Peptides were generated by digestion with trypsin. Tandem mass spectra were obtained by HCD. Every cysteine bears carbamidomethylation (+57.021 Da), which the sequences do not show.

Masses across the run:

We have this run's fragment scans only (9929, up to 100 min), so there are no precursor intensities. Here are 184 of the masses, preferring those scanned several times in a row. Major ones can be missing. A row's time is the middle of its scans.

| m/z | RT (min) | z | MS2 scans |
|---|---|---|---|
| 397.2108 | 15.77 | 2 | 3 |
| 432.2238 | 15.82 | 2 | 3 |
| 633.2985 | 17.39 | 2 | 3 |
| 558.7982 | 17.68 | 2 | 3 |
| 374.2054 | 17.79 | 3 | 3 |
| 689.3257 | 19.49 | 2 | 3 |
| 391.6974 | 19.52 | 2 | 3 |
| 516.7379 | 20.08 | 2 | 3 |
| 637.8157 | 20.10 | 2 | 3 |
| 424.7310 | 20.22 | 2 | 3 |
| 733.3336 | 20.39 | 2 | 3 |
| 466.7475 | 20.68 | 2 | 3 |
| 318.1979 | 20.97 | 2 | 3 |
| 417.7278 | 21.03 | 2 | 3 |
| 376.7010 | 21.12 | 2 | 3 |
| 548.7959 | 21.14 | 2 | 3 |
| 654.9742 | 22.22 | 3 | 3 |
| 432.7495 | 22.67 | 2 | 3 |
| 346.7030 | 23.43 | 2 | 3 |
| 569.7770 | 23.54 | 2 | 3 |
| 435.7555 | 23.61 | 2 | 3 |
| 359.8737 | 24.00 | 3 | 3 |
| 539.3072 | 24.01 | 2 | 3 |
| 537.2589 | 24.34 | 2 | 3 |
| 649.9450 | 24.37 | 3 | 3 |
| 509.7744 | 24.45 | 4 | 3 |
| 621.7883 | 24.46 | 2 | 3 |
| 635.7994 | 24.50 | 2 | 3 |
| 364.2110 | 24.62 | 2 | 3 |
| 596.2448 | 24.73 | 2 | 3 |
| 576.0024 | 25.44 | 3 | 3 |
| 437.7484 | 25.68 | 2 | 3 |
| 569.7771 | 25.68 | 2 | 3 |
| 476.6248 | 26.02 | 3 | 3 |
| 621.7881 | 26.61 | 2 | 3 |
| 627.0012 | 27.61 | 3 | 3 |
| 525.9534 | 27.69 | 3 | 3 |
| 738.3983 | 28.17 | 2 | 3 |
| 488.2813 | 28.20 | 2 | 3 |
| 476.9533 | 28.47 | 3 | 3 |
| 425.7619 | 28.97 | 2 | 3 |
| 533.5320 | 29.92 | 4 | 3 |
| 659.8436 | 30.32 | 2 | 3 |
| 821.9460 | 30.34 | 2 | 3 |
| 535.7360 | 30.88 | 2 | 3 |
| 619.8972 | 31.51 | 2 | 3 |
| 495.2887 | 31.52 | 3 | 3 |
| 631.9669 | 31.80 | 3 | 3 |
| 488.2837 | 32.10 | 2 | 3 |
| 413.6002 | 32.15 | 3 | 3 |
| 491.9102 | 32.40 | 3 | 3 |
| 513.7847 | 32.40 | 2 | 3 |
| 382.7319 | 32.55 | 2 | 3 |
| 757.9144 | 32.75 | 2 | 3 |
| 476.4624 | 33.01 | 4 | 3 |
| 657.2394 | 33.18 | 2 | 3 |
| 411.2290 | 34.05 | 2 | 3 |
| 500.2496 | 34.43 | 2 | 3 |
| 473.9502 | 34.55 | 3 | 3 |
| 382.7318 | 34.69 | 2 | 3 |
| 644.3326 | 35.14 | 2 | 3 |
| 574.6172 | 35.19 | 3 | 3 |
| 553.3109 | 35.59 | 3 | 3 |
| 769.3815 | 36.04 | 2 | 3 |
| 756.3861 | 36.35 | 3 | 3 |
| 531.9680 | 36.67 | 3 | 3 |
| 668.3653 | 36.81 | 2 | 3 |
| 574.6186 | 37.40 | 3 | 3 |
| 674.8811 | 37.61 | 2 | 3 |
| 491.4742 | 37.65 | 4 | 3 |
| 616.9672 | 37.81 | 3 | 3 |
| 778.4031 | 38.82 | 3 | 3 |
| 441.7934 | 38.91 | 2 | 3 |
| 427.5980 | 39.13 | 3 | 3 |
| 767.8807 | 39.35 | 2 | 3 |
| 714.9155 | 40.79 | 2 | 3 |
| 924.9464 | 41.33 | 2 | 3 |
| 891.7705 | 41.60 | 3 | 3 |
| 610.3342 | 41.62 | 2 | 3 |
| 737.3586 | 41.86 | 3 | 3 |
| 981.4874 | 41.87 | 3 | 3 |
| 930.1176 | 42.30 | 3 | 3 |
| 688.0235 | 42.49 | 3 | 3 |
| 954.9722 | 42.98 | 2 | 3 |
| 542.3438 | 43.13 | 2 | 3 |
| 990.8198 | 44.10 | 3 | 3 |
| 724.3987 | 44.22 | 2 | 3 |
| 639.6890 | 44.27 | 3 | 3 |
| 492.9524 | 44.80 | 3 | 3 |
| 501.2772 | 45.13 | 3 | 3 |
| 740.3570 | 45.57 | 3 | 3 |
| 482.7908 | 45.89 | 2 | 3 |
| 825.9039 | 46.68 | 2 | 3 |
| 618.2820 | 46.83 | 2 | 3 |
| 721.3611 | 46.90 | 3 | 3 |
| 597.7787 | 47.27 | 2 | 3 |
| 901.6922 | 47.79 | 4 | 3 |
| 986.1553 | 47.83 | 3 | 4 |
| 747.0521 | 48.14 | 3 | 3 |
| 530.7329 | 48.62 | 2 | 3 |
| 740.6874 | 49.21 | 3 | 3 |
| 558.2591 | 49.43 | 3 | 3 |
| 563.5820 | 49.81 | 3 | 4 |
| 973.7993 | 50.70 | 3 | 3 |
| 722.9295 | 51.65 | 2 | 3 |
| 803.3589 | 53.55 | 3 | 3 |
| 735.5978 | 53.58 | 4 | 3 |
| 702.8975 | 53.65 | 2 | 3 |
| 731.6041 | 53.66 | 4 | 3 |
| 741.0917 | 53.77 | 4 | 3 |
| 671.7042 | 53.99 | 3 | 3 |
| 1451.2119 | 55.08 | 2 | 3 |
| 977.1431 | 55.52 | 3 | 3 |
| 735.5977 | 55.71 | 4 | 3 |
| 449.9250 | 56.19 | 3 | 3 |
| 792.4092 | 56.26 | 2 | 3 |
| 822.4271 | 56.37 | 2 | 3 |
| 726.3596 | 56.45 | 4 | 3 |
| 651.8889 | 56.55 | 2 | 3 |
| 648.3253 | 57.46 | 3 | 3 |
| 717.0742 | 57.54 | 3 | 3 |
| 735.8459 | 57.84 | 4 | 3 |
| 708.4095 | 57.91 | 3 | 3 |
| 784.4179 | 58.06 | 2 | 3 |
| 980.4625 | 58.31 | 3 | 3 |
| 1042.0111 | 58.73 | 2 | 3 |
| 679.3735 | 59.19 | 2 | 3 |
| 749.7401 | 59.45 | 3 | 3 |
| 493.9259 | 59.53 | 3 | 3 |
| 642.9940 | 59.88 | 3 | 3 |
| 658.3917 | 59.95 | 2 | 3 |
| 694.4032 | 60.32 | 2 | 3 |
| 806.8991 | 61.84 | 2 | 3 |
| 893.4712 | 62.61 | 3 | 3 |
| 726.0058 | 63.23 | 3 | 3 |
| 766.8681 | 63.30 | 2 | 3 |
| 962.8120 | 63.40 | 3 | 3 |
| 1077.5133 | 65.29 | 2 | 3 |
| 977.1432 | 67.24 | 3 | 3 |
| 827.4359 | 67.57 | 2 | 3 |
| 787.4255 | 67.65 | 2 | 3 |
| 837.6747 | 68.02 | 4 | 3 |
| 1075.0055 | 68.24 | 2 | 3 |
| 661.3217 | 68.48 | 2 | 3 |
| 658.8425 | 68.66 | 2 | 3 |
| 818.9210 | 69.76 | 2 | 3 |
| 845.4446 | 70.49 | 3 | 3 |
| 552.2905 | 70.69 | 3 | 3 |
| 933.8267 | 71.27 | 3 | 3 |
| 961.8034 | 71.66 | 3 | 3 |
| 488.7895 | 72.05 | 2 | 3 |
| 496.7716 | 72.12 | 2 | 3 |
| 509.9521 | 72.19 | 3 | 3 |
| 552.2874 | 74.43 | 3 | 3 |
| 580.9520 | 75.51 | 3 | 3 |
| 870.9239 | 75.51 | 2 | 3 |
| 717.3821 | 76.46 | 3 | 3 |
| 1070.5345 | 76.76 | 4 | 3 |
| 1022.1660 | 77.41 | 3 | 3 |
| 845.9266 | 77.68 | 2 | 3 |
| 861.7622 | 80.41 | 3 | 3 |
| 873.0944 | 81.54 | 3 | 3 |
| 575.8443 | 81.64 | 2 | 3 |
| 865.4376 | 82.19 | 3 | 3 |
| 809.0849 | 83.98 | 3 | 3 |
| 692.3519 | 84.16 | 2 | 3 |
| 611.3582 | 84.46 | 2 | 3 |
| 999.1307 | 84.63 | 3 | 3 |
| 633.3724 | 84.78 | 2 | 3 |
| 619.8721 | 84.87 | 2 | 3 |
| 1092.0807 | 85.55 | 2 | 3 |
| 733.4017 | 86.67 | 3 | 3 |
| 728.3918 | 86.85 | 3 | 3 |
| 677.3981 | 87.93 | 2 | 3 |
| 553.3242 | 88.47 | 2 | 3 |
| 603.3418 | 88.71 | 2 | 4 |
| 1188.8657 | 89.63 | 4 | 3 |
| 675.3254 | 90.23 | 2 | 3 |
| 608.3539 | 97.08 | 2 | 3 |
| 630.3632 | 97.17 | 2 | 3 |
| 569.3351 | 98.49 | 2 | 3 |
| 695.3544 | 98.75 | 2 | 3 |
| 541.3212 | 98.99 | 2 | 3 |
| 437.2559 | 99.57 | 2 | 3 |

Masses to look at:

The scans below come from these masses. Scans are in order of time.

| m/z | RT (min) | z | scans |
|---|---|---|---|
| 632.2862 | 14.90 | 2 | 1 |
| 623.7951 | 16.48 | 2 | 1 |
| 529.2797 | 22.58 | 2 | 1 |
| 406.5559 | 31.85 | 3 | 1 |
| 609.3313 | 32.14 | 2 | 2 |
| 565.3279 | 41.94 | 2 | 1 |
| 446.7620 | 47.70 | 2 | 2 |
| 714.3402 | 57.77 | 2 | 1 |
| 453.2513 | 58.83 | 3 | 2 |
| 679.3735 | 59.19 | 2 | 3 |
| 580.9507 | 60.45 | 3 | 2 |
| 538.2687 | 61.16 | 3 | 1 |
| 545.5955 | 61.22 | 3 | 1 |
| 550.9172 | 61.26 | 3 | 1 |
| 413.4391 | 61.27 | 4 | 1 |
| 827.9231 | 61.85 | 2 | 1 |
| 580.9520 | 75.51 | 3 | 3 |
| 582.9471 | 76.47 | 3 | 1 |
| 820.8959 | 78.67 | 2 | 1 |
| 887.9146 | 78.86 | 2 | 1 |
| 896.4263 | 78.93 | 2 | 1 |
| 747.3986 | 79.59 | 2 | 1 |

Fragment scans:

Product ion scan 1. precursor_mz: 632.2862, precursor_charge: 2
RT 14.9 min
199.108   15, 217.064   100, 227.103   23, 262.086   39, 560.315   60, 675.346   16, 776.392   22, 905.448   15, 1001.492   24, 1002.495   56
Top candidate: M(+15.99)NPETN(+0.98)SIANR 95%
Identified fragments:
  199.108 int(PE-CO)
  227.103 int(PE)
  262.086 b(2)
  560.315 y(5)
  675.346 y(6)
  776.392 y(7)
  905.448 y(8)
  1002.495 y(9)

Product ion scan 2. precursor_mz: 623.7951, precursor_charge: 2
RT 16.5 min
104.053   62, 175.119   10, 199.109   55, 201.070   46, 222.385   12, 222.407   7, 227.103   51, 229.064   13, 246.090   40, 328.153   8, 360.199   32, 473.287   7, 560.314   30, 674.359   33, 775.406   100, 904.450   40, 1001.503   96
Top candidate: MNPETNSIANR 99%
Identified fragments:
  104.053 imm M
  175.119 y(1)
  199.109 int(PE-CO)
  227.103 int(PE)
  229.064 b(2)-NH3
  246.090 b(2)
  328.153 int(PET)
  360.199 y(3)
  473.287 y(4)
  560.314 y(5)
  674.359 y(6)
  775.406 y(7)
  904.450 y(8)
  1001.503 y(9)

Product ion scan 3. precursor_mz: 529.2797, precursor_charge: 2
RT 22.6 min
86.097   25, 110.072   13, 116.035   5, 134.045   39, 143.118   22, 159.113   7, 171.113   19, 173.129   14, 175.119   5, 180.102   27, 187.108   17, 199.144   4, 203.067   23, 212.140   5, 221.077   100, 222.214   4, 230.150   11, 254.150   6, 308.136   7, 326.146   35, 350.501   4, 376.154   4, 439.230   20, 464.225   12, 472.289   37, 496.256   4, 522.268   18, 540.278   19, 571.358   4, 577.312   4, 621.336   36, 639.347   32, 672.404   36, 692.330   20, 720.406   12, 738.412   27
Top candidate: TSHITVVVSD 99%
Identified fragments:
  86.097 imm L/I
  110.072 imm H
  116.035 y(1)-H2O
  134.045 y(1)
  159.113 int(VS-CO)
  187.108 int(VS)
  199.144 int(VV)
  203.067 y(2)-H2O
  221.077 y(2)
  308.136 b(3)-H2O
  326.146 b(3)
  439.230 b(4)
  522.268 b(5)-H2O
  540.278 b(5)
  621.336 b(6)-H2O
  639.347 b(6)
  720.406 b(7)-H2O
  738.412 b(7)

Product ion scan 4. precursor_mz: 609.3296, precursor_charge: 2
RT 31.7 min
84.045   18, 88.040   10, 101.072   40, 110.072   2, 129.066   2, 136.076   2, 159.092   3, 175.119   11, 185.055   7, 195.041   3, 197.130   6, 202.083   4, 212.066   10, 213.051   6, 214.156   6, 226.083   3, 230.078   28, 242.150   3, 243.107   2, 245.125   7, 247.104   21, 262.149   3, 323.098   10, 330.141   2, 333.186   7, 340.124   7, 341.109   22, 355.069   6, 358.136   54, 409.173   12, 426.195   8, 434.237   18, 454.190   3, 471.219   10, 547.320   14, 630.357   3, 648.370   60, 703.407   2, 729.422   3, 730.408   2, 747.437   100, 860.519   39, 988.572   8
Top candidate: NN(+0.98)QLVTLTASR 50%; alternatively N(+0.98)NQLVTLTASR 45%
Positional isomers that this scan does not fully resolve.
Identified fragments (top candidate):
  84.045 imm Q-NH3
  101.072 imm Q
  175.119 y(1)
  202.083 a(2)
  212.066 b(2)-H2O
  213.051 b(2)-NH3
  214.156 int(QL-CO)
  230.078 b(2)
  242.150 int(QL)
  245.125 y(2)-NH3
  262.149 y(2)
  330.141 a(3)
  333.186 y(3)
  340.124 b(3)-H2O
  341.109 b(3)-NH3
  358.136 b(3)
  434.237 y(4)
  454.190 b(4)-NH3
  471.219 b(4)
  547.320 y(5)
  630.357 y(6)-H2O
  648.370 y(6)
  729.422 y(7)-H2O
  730.408 y(7)-NH3
  747.437 y(7)
  860.519 y(8)
  988.572 y(9)

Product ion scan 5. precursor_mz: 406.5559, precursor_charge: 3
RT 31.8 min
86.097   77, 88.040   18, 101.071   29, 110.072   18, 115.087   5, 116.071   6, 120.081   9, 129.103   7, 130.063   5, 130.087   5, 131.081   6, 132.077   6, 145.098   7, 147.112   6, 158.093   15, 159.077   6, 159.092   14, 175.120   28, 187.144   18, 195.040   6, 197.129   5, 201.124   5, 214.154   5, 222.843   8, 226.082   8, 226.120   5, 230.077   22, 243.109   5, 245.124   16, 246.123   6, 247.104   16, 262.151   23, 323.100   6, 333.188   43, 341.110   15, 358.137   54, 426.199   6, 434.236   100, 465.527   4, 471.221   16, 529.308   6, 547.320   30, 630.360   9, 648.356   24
Top candidate: N(+0.98)NQLVTLTASR 55%; alternatively NN(+0.98)QLVTLTASR 45%
Positional isomers that this scan does not fully resolve.
Identified fragments (top candidate):
  86.097 imm L/I
  88.040 a(1)
  101.071 imm Q
  131.081 int(AS-CO)
  158.093 y(1)-NH3
  159.077 int(AS)
  175.120 y(1)
  201.124 int(VT)
  230.077 b(2)
  243.109 int(NQ)
  245.124 y(2)-NH3
  262.151 y(2)
  333.188 y(3)
  341.110 b(3)-NH3
  358.137 b(3)
  434.236 y(4)
  471.221 b(4)
  529.308 y(5)-H2O
  547.320 y(5)
  630.360 y(6)-H2O

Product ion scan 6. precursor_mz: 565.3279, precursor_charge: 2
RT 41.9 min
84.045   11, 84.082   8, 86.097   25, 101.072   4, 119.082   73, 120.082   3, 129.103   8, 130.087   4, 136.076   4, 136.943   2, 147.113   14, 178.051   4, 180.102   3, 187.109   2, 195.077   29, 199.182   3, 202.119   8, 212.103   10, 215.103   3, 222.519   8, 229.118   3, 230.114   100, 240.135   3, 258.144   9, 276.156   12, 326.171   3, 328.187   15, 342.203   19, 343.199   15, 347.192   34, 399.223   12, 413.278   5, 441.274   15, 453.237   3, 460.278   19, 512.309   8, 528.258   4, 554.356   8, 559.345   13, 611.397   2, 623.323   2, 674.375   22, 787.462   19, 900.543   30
Top candidate: no peptide assigned

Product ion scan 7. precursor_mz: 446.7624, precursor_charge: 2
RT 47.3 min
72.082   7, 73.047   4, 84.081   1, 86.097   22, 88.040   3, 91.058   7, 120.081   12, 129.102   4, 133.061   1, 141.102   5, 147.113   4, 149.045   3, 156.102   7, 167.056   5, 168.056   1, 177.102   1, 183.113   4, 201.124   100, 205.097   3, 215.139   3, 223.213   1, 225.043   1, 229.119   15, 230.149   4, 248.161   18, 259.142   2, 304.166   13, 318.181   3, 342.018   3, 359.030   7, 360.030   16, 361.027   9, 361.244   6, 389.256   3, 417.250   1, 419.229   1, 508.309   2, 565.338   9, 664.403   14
Top candidate: DIVGFITK 99%
Identified fragments:
  72.082 imm V
  84.081 imm K-NH3
  86.097 imm L/I
  88.040 a(1)
  120.081 imm F
  129.102 y(1)-H2O
  147.113 y(1)
  177.102 int(GF-CO)
  201.124 a(2)
  205.097 int(GF)
  215.139 int(IT)
  229.119 b(2)
  230.149 y(2)-H2O
  248.161 y(2)
  304.166 int(VGF)
  318.181 int(GFI)
  361.244 y(3)
  417.250 int(IVGF)
  419.229 int(GFIT)
  508.309 y(4)
  565.338 y(5)
  664.403 y(6)

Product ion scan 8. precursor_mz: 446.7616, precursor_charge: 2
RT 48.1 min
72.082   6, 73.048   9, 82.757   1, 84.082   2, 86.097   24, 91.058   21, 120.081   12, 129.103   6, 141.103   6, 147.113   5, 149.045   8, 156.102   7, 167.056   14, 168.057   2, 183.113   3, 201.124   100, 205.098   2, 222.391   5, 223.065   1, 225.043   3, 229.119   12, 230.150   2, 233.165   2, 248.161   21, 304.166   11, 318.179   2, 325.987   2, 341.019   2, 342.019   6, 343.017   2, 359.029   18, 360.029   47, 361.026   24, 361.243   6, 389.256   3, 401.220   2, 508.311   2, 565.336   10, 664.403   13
The same precursor as scan 7. Recurring here: that scan's b(2), y(1), y(2), y(3), y(4), y(5) and y(6).
Top candidate: DIVGFITK 99%
Identified fragments:
  72.082 imm V
  84.082 imm K-NH3
  86.097 imm L/I
  120.081 imm F
  129.103 y(1)-H2O
  147.113 y(1)
  201.124 a(2)
  205.098 int(GF)
  229.119 b(2)
  230.150 y(2)-H2O
  248.161 y(2)
  304.166 int(VGF)
  318.179 int(GFI)
  361.243 y(3)
  508.311 y(4)
  565.336 y(5)
  664.403 y(6)

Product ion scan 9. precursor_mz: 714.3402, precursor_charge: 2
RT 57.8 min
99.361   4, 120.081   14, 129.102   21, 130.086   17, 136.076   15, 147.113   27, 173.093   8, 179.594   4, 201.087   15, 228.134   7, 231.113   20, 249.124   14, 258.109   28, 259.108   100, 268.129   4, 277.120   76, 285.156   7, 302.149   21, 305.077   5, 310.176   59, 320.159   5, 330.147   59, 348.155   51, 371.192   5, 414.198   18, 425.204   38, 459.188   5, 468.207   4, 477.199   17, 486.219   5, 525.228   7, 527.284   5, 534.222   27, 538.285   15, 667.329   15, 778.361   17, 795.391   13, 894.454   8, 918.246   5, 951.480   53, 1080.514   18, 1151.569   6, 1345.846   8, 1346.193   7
Top candidate: (+27.99)-FTAEGVQEIDYK 80%; alternatively FT(+27.99)AEGVQEIDYK 10%
Positional isomers that this scan does not fully resolve.
Identified fragments (top candidate):
  120.081 imm F
  129.102 y(1)-H2O
  130.086 y(1)-NH3
  136.076 imm Y
  147.113 y(1)
  173.093 int(TA)
  201.087 int(AE)
  228.134 int(VQ)
  249.124 a(2)
  258.109 int(QE)
  259.108 b(2)-H2O
  277.120 b(2)
  285.156 int(GVQ)
  310.176 y(2)
  320.159 a(3)
  330.147 b(3)-H2O
  348.155 b(3)
  371.192 int(QEI)
  414.198 int(EGVQ)
  425.204 y(3)
  459.188 b(4)-H2O
  477.199 b(4)
  486.219 int(QEID)
  534.222 b(5)
  538.285 y(4)
  667.329 y(5)
  778.361 y(6)-NH3
  795.391 y(6)
  894.454 y(7)
  951.480 y(8)
  1080.514 y(9)
  1151.569 y(10)

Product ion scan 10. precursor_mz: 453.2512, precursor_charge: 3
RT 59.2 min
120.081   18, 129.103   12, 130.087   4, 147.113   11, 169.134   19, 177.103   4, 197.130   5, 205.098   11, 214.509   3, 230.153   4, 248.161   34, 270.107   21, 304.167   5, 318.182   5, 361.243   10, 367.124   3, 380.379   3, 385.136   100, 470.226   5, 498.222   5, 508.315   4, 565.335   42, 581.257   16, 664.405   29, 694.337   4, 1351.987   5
Compared with scan 7, this peptide measures about 465.22 Da heavier. Recurring here: scan 7's y(1), y(2), y(3), y(4), y(5) and y(6). Shifted by that mass: scan 7's b(2) to 694.337 (b(7) here).
Top candidate: PVPGDDIVGFITK 99%
Identified fragments:
  120.081 imm F
  129.103 y(1)-H2O
  130.087 y(1)-NH3
  147.113 y(1)
  169.134 a(2)
  177.103 int(GF-CO)
  197.130 b(2)
  205.098 int(GF)
  230.153 y(2)-H2O
  248.161 y(2)
  270.107 int(PGD)
  304.167 int(VGF)
  318.182 int(GFI)
  361.243 y(3)
  385.136 int(PGDD)
  498.222 int(PGDDI)
  508.315 y(4)
  565.335 y(5)
  581.257 b(6)
  664.405 y(6)
  694.337 b(7)

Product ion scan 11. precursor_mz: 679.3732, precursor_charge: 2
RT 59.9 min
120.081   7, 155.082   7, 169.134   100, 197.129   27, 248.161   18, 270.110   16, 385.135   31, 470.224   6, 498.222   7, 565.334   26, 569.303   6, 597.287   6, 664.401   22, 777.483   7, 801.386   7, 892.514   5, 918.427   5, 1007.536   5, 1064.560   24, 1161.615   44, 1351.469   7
Same neutral mass as scan 10, at another charge. The peaks in common include that scan's b(2), y(2), y(5) and y(6).
Top candidate: PVPGDDIVGFITK 99%
Identified fragments:
  120.081 imm F
  155.082 int(PG)
  169.134 a(2)
  197.129 b(2)
  248.161 y(2)
  270.110 int(PGD)
  385.135 int(PGDD)
  498.222 int(PGDDI)
  565.334 y(5)
  597.287 int(PGDDIV)
  664.401 y(6)
  777.483 y(7)
  892.514 y(8)
  1007.536 y(9)
  1064.560 y(10)
  1161.615 y(11)

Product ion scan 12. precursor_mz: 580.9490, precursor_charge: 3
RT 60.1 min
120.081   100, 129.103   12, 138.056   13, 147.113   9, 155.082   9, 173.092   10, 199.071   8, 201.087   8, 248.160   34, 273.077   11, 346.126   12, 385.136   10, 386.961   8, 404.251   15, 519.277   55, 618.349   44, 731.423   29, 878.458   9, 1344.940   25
Top candidate: EAFSEEVAM(+15.99)LVDGVTK 99%
Identified fragments:
  120.081 imm F
  129.103 y(1)-H2O
  147.113 y(1)
  173.092 a(2)
  201.087 b(2)
  248.160 y(2)
  346.126 int(SEE)
  404.251 y(4)
  519.277 y(5)
  618.349 y(6)
  878.458 y(8)

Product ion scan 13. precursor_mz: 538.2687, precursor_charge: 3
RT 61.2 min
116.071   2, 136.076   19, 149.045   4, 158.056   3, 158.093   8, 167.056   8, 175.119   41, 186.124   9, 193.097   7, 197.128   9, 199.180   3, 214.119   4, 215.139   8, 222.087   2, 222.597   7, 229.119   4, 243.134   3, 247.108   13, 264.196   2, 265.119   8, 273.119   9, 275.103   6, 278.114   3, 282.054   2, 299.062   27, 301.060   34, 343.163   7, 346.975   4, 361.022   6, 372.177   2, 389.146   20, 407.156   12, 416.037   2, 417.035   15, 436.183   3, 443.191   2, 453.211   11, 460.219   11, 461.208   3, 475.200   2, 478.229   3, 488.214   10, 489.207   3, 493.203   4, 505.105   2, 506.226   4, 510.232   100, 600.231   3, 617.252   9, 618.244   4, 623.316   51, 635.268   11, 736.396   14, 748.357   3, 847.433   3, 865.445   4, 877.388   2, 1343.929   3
Top candidate: EYNVEIEILGYDR 99%
Identified fragments:
  136.076 imm Y
  158.093 y(1)-NH3
  175.119 y(1)
  186.124 int(NV-CO)
  214.119 int(NV)
  215.139 int(EI-CO)
  229.119 int(VE)
  243.134 int(EI)
  247.108 y(4)-NH3++
  265.119 a(2)
  273.119 y(2)-NH3
  275.103 b(2)-H2O
  278.114 int(YN)
  343.163 int(NVE)
  372.177 int(EIE)
  389.146 b(3)-H2O
  407.156 b(3)
  436.183 y(3)-NH3
  453.211 y(3)
  478.229 a(4)
  488.214 b(4)-H2O
  493.203 y(4)-NH3
  506.226 b(4)
  510.232 y(4)
  617.252 b(5)-H2O
  618.244 b(5)-NH3
  623.316 y(5)
  635.268 b(5)
  736.396 y(6)
  748.357 b(6)
  847.433 y(7)-H2O
  865.445 y(7)
  877.388 b(7)

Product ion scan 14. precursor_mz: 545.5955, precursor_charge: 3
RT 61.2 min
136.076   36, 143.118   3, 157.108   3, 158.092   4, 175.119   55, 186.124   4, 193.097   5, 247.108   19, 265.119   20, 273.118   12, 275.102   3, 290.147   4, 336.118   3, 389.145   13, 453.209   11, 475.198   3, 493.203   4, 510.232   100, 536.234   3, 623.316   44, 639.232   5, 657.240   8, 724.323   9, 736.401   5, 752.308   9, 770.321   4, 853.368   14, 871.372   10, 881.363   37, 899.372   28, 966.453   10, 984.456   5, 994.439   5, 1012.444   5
Against scan 13, this peptide measures about 21.98 Da heavier. Recurring here: that scan's y(1), y(3), y(4), y(5) and y(6). Shifted by that mass: scan 13's b(7) to 899.372.
Top candidate: EYNVEIEILGYDR + a sodium ion in place of a proton (+21.982 Da) (site open) 90%
Identified fragments:
  136.076 imm Y
  157.108 y(1)-H2O
  158.092 y(1)-NH3
  175.119 y(1)
  247.108 y(4)-NH3++
  273.118 y(2)-NH3
  290.147 y(2)
  336.118 int(GYD)
  453.209 y(3)
  493.203 y(4)-NH3
  510.232 y(4)
  623.316 y(5)
  639.232 b(5)-H2O
  736.401 y(6)
  881.363 b(7)-H2O
  899.372 b(7)
  994.439 b(8)-H2O

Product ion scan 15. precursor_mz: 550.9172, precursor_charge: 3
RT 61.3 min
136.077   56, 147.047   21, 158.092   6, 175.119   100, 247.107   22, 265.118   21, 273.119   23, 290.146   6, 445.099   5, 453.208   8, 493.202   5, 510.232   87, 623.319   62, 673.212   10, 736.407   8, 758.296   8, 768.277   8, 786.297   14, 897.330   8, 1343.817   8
Compared with scan 13, this peptide measures about 37.95 Da heavier. Shared peaks include scan 13's y(1), y(3), y(4), y(5) and y(6). Moved by the same mass: that scan's b(3) to 445.099, b(5) to 673.212, b(6) to 786.297.
Top candidate: EYNVEIEILGYDR and a calcium ion in place of two protons (+37.947 Da), position not fixed by the fragments 90%
Identified fragments:
  136.077 imm Y
  158.092 y(1)-NH3
  175.119 y(1)
  247.107 y(4)-NH3++
  273.119 y(2)-NH3
  290.146 y(2)
  445.099 b(3)
  453.208 y(3)
  493.202 y(4)-NH3
  510.232 y(4)
  623.319 y(5)
  673.212 b(5)
  736.407 y(6)
  768.277 b(6)-H2O
  786.297 b(6)
  897.330 b(7)-H2O

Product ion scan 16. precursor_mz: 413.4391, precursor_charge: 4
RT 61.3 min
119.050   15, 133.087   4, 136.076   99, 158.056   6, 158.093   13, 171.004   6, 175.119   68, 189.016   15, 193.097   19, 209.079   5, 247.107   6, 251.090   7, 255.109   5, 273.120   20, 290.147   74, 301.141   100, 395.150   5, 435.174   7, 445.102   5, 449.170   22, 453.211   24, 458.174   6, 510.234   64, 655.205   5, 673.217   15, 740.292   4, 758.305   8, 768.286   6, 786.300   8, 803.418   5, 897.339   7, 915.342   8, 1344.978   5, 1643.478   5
Same neutral mass as scan 15, at another charge and at about the same time. Recurring here: scan 15's b(3), b(5), b(6), y(1), y(2), y(3) and y(4).
Top candidate: EYNVEIEILGYDR, carrying a calcium ion in place of two protons (+37.947 Da) at an undetermined site 90%
Identified fragments:
  136.076 imm Y
  158.093 y(1)-NH3
  175.119 y(1)
  247.107 y(4)-NH3++
  273.120 y(2)-NH3
  290.147 y(2)
  445.102 b(3)
  453.211 y(3)
  510.234 y(4)
  655.205 b(5)-H2O
  673.217 b(5)
  758.305 a(6)
  768.286 b(6)-H2O
  786.300 b(6)
  897.339 b(7)-H2O
  915.342 b(7)

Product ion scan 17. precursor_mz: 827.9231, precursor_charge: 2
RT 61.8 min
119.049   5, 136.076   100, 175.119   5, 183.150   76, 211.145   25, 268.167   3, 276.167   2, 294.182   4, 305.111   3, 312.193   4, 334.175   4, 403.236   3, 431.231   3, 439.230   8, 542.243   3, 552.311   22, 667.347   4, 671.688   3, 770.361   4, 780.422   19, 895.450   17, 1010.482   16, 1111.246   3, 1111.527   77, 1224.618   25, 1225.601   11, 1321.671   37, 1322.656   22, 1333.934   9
Top candidate: not identified

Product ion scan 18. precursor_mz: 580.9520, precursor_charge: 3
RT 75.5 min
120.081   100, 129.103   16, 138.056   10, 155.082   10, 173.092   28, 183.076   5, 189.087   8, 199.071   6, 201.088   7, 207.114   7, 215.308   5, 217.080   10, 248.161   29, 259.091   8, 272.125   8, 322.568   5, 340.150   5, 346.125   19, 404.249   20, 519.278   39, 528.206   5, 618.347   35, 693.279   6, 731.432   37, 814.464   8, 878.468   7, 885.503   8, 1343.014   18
Same precursor as scan 12, but 15 min later. Recurring here: that scan's b(2), y(2), y(4), y(5), y(6) and y(8).
Top candidate: EAFSEEVAM(+15.99)LVDGVTK 99%
Identified fragments:
  120.081 imm F
  129.103 y(1)-H2O
  173.092 a(2)
  183.076 b(2)-H2O
  189.087 int(SE-CO)
  199.071 int(SE-H2O)
  201.088 b(2)
  217.080 int(SE)
  248.161 y(2)
  259.091 int(EE)
  272.125 int(VDG)
  346.125 int(SEE)
  404.249 y(4)
  519.278 y(5)
  618.347 y(6)
  693.279 b(6)
  731.432 y(7)
  814.464 y(8)-CH4SO
  878.468 y(8)
  885.503 y(9)-CH4SO

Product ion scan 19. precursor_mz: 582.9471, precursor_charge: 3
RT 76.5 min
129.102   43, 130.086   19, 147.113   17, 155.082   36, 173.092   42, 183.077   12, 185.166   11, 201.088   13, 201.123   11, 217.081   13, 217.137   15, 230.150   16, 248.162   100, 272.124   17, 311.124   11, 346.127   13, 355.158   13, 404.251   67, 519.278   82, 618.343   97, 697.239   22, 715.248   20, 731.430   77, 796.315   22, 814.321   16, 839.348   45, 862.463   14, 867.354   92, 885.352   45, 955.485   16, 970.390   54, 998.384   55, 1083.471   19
Relative to scan 18, the neutral mass is about 5.99 Da heavier. The peaks in common include that scan's b(2), y(2), y(4), y(5), y(6) and y(7).
Top candidate: EAFSEEVAMLVDGVTK and a sodium ion in place of a proton (+21.982 Da), position not fixed by the fragments 90%
Identified fragments:
  129.102 y(1)-H2O
  130.086 y(1)-NH3
  147.113 y(1)
  173.092 a(2)
  183.077 b(2)-H2O
  201.088 b(2)
  201.123 int(VT)
  230.150 y(2)-H2O
  248.162 y(2)
  272.124 int(VDG)
  404.251 y(4)
  519.278 y(5)
  618.343 y(6)
  697.239 b(6)-H2O
  715.248 b(6)
  731.430 y(7)
  796.315 b(7)-H2O
  814.321 b(7)
  862.463 y(8)
  867.354 b(8)-H2O
  885.352 b(8)
  998.384 b(9)-H2O

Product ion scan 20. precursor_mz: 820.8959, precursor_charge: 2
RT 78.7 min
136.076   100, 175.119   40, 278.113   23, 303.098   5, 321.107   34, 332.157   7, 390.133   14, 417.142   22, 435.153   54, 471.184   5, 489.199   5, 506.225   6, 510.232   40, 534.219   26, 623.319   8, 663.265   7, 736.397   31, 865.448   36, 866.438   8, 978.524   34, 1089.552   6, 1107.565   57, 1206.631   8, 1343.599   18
Compared with scan 13, the neutral mass is about 27.99 Da heavier. The peaks in common include scan 13's y(1), y(4), y(5), y(6) and y(7). Shifted by that mass: scan 13's b(3) to 435.153, b(4) to 534.219, b(5) to 663.265.
Top candidate: (+27.99)-EYNVEIEILGYDR 85%
Identified fragments:
  136.076 imm Y
  175.119 y(1)
  278.113 int(YN)
  303.098 b(2)-H2O
  321.107 b(2)
  417.142 b(3)-H2O
  435.153 b(3)
  506.225 a(4)
  510.232 y(4)
  534.219 b(4)
  623.319 y(5)
  663.265 b(5)
  736.397 y(6)
  865.448 y(7)
  978.524 y(8)
  1089.552 y(9)-H2O
  1107.565 y(9)
  1206.631 y(10)

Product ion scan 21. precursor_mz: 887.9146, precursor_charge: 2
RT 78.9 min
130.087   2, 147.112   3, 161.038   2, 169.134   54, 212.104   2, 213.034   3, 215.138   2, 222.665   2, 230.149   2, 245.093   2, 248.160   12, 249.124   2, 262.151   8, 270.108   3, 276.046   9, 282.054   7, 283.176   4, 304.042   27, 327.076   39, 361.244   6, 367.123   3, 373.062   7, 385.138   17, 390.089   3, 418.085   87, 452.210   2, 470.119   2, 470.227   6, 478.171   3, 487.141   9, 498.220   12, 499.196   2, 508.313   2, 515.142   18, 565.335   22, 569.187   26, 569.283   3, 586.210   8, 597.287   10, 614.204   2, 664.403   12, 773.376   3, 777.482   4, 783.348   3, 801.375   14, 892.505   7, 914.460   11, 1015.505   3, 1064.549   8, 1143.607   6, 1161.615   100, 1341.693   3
Compared with scan 11, the neutral mass is about 417.08 Da heavier. Shared peaks include scan 11's y(2), y(5), y(6), y(7), y(8), y(10) and y(11). Moved by the same mass: that scan's b(2) to 614.204 (b(5) here).
Top candidate: CCN(-17.03)PVPGDDIVGFITK 75%
Identified fragments:
  130.087 y(1)-NH3
  147.112 y(1)
  215.138 int(IT)
  230.149 y(2)-H2O
  248.160 y(2)
  270.108 int(PGD)
  361.244 y(3)
  385.138 int(PGDD)
  390.089 a(3)
  418.085 b(3)
  487.141 a(4)
  498.220 int(PGDDI)
  508.313 y(4)
  515.142 b(4)
  565.335 y(5)
  586.210 a(5)
  597.287 int(PGDDIV)
  614.204 b(5)
  664.403 y(6)
  777.482 y(7)
  892.505 y(8)
  1064.549 y(10)
  1143.607 y(11)-H2O
  1161.615 y(11)

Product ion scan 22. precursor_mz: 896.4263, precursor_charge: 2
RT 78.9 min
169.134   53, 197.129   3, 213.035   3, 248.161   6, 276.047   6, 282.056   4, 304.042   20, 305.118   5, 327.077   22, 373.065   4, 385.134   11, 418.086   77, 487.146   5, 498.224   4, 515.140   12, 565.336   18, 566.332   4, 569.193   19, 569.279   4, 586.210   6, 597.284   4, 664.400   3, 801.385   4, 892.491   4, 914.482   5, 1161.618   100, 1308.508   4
Compared with scan 11, the neutral mass is about 434.11 Da heavier. Shared peaks include that scan's y(2), y(5), y(6) and y(11).
Top candidate: CCNPVPGDDIVGFITK 90%
Identified fragments:
  169.134 int(PV-CO)
  197.129 int(PV)
  248.161 y(2)
  385.134 int(PGDD)
  418.086 b(3)-NH3
  515.140 b(4)-NH3
  565.336 y(5)
  597.284 int(PGDDIV)
  664.400 y(6)
  1161.618 y(11)

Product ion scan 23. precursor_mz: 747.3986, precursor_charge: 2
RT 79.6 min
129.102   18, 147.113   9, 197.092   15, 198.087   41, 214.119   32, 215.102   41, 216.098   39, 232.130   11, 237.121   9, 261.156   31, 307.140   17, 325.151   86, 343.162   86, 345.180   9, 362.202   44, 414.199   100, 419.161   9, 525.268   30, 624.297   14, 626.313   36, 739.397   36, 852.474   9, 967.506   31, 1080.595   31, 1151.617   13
Top candidate: (+27.99)-VSQALDILTYTNK 75%; alternatively VS(+27.99)QALDILTYTNK 15%
Positional isomers that this scan does not fully resolve.
Identified fragments (top candidate):
  129.102 y(1)-H2O
  147.113 y(1)
  197.092 b(2)-H2O
  198.087 int(SQ-H2O)
  215.102 b(2)
  216.098 int(SQ)
  261.156 y(2)
  325.151 b(3)-H2O
  343.162 b(3)
  345.180 y(3)-NH3
  362.202 y(3)
  414.199 b(4)
  525.268 y(4)
  624.297 b(6)-H2O
  626.313 y(5)
  739.397 y(6)
  852.474 y(7)
  967.506 y(8)
  1080.595 y(9)
  1151.617 y(10)

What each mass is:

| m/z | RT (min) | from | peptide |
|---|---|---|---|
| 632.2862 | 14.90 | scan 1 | M(+15.99)NPETN(+0.98)SIANR |
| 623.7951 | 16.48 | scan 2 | MNPETNSIANR |
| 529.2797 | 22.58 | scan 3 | TSHITVVVSD |
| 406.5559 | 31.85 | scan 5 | N(+0.98)NQLVTLTASR (site uncertain) |
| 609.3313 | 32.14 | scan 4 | NN(+0.98)QLVTLTASR (site uncertain) |
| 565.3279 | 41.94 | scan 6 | not assigned |
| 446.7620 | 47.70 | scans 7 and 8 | DIVGFITK |
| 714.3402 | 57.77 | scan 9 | (+27.99)-FTAEGVQEIDYK (site uncertain) |
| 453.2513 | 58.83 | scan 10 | PVPGDDIVGFITK |
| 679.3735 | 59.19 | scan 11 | PVPGDDIVGFITK |
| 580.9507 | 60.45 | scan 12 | EAFSEEVAM(+15.99)LVDGVTK |
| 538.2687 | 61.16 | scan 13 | EYNVEIEILGYDR |
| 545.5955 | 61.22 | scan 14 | EYNVEIEILGYDR with a sodium ion in place of a proton (+21.982 Da) (unlocalised) |
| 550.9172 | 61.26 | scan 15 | EYNVEIEILGYDR with a calcium ion in place of two protons (+37.947 Da); the site is not settled |
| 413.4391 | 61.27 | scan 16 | EYNVEIEILGYDR with a calcium ion in place of two protons (+37.947 Da); the site is not settled |
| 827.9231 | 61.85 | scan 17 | not assigned |
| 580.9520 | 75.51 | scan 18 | EAFSEEVAM(+15.99)LVDGVTK |
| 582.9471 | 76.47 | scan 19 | EAFSEEVAMLVDGVTK plus a sodium ion in place of a proton (+21.982 Da), site not determined |
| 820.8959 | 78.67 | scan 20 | (+27.99)-EYNVEIEILGYDR |
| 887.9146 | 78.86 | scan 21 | CCN(-17.03)PVPGDDIVGFITK (uncertain) |
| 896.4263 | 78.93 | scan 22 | CCNPVPGDDIVGFITK |
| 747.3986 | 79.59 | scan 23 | (+27.99)-VSQALDILTYTNK (site uncertain) |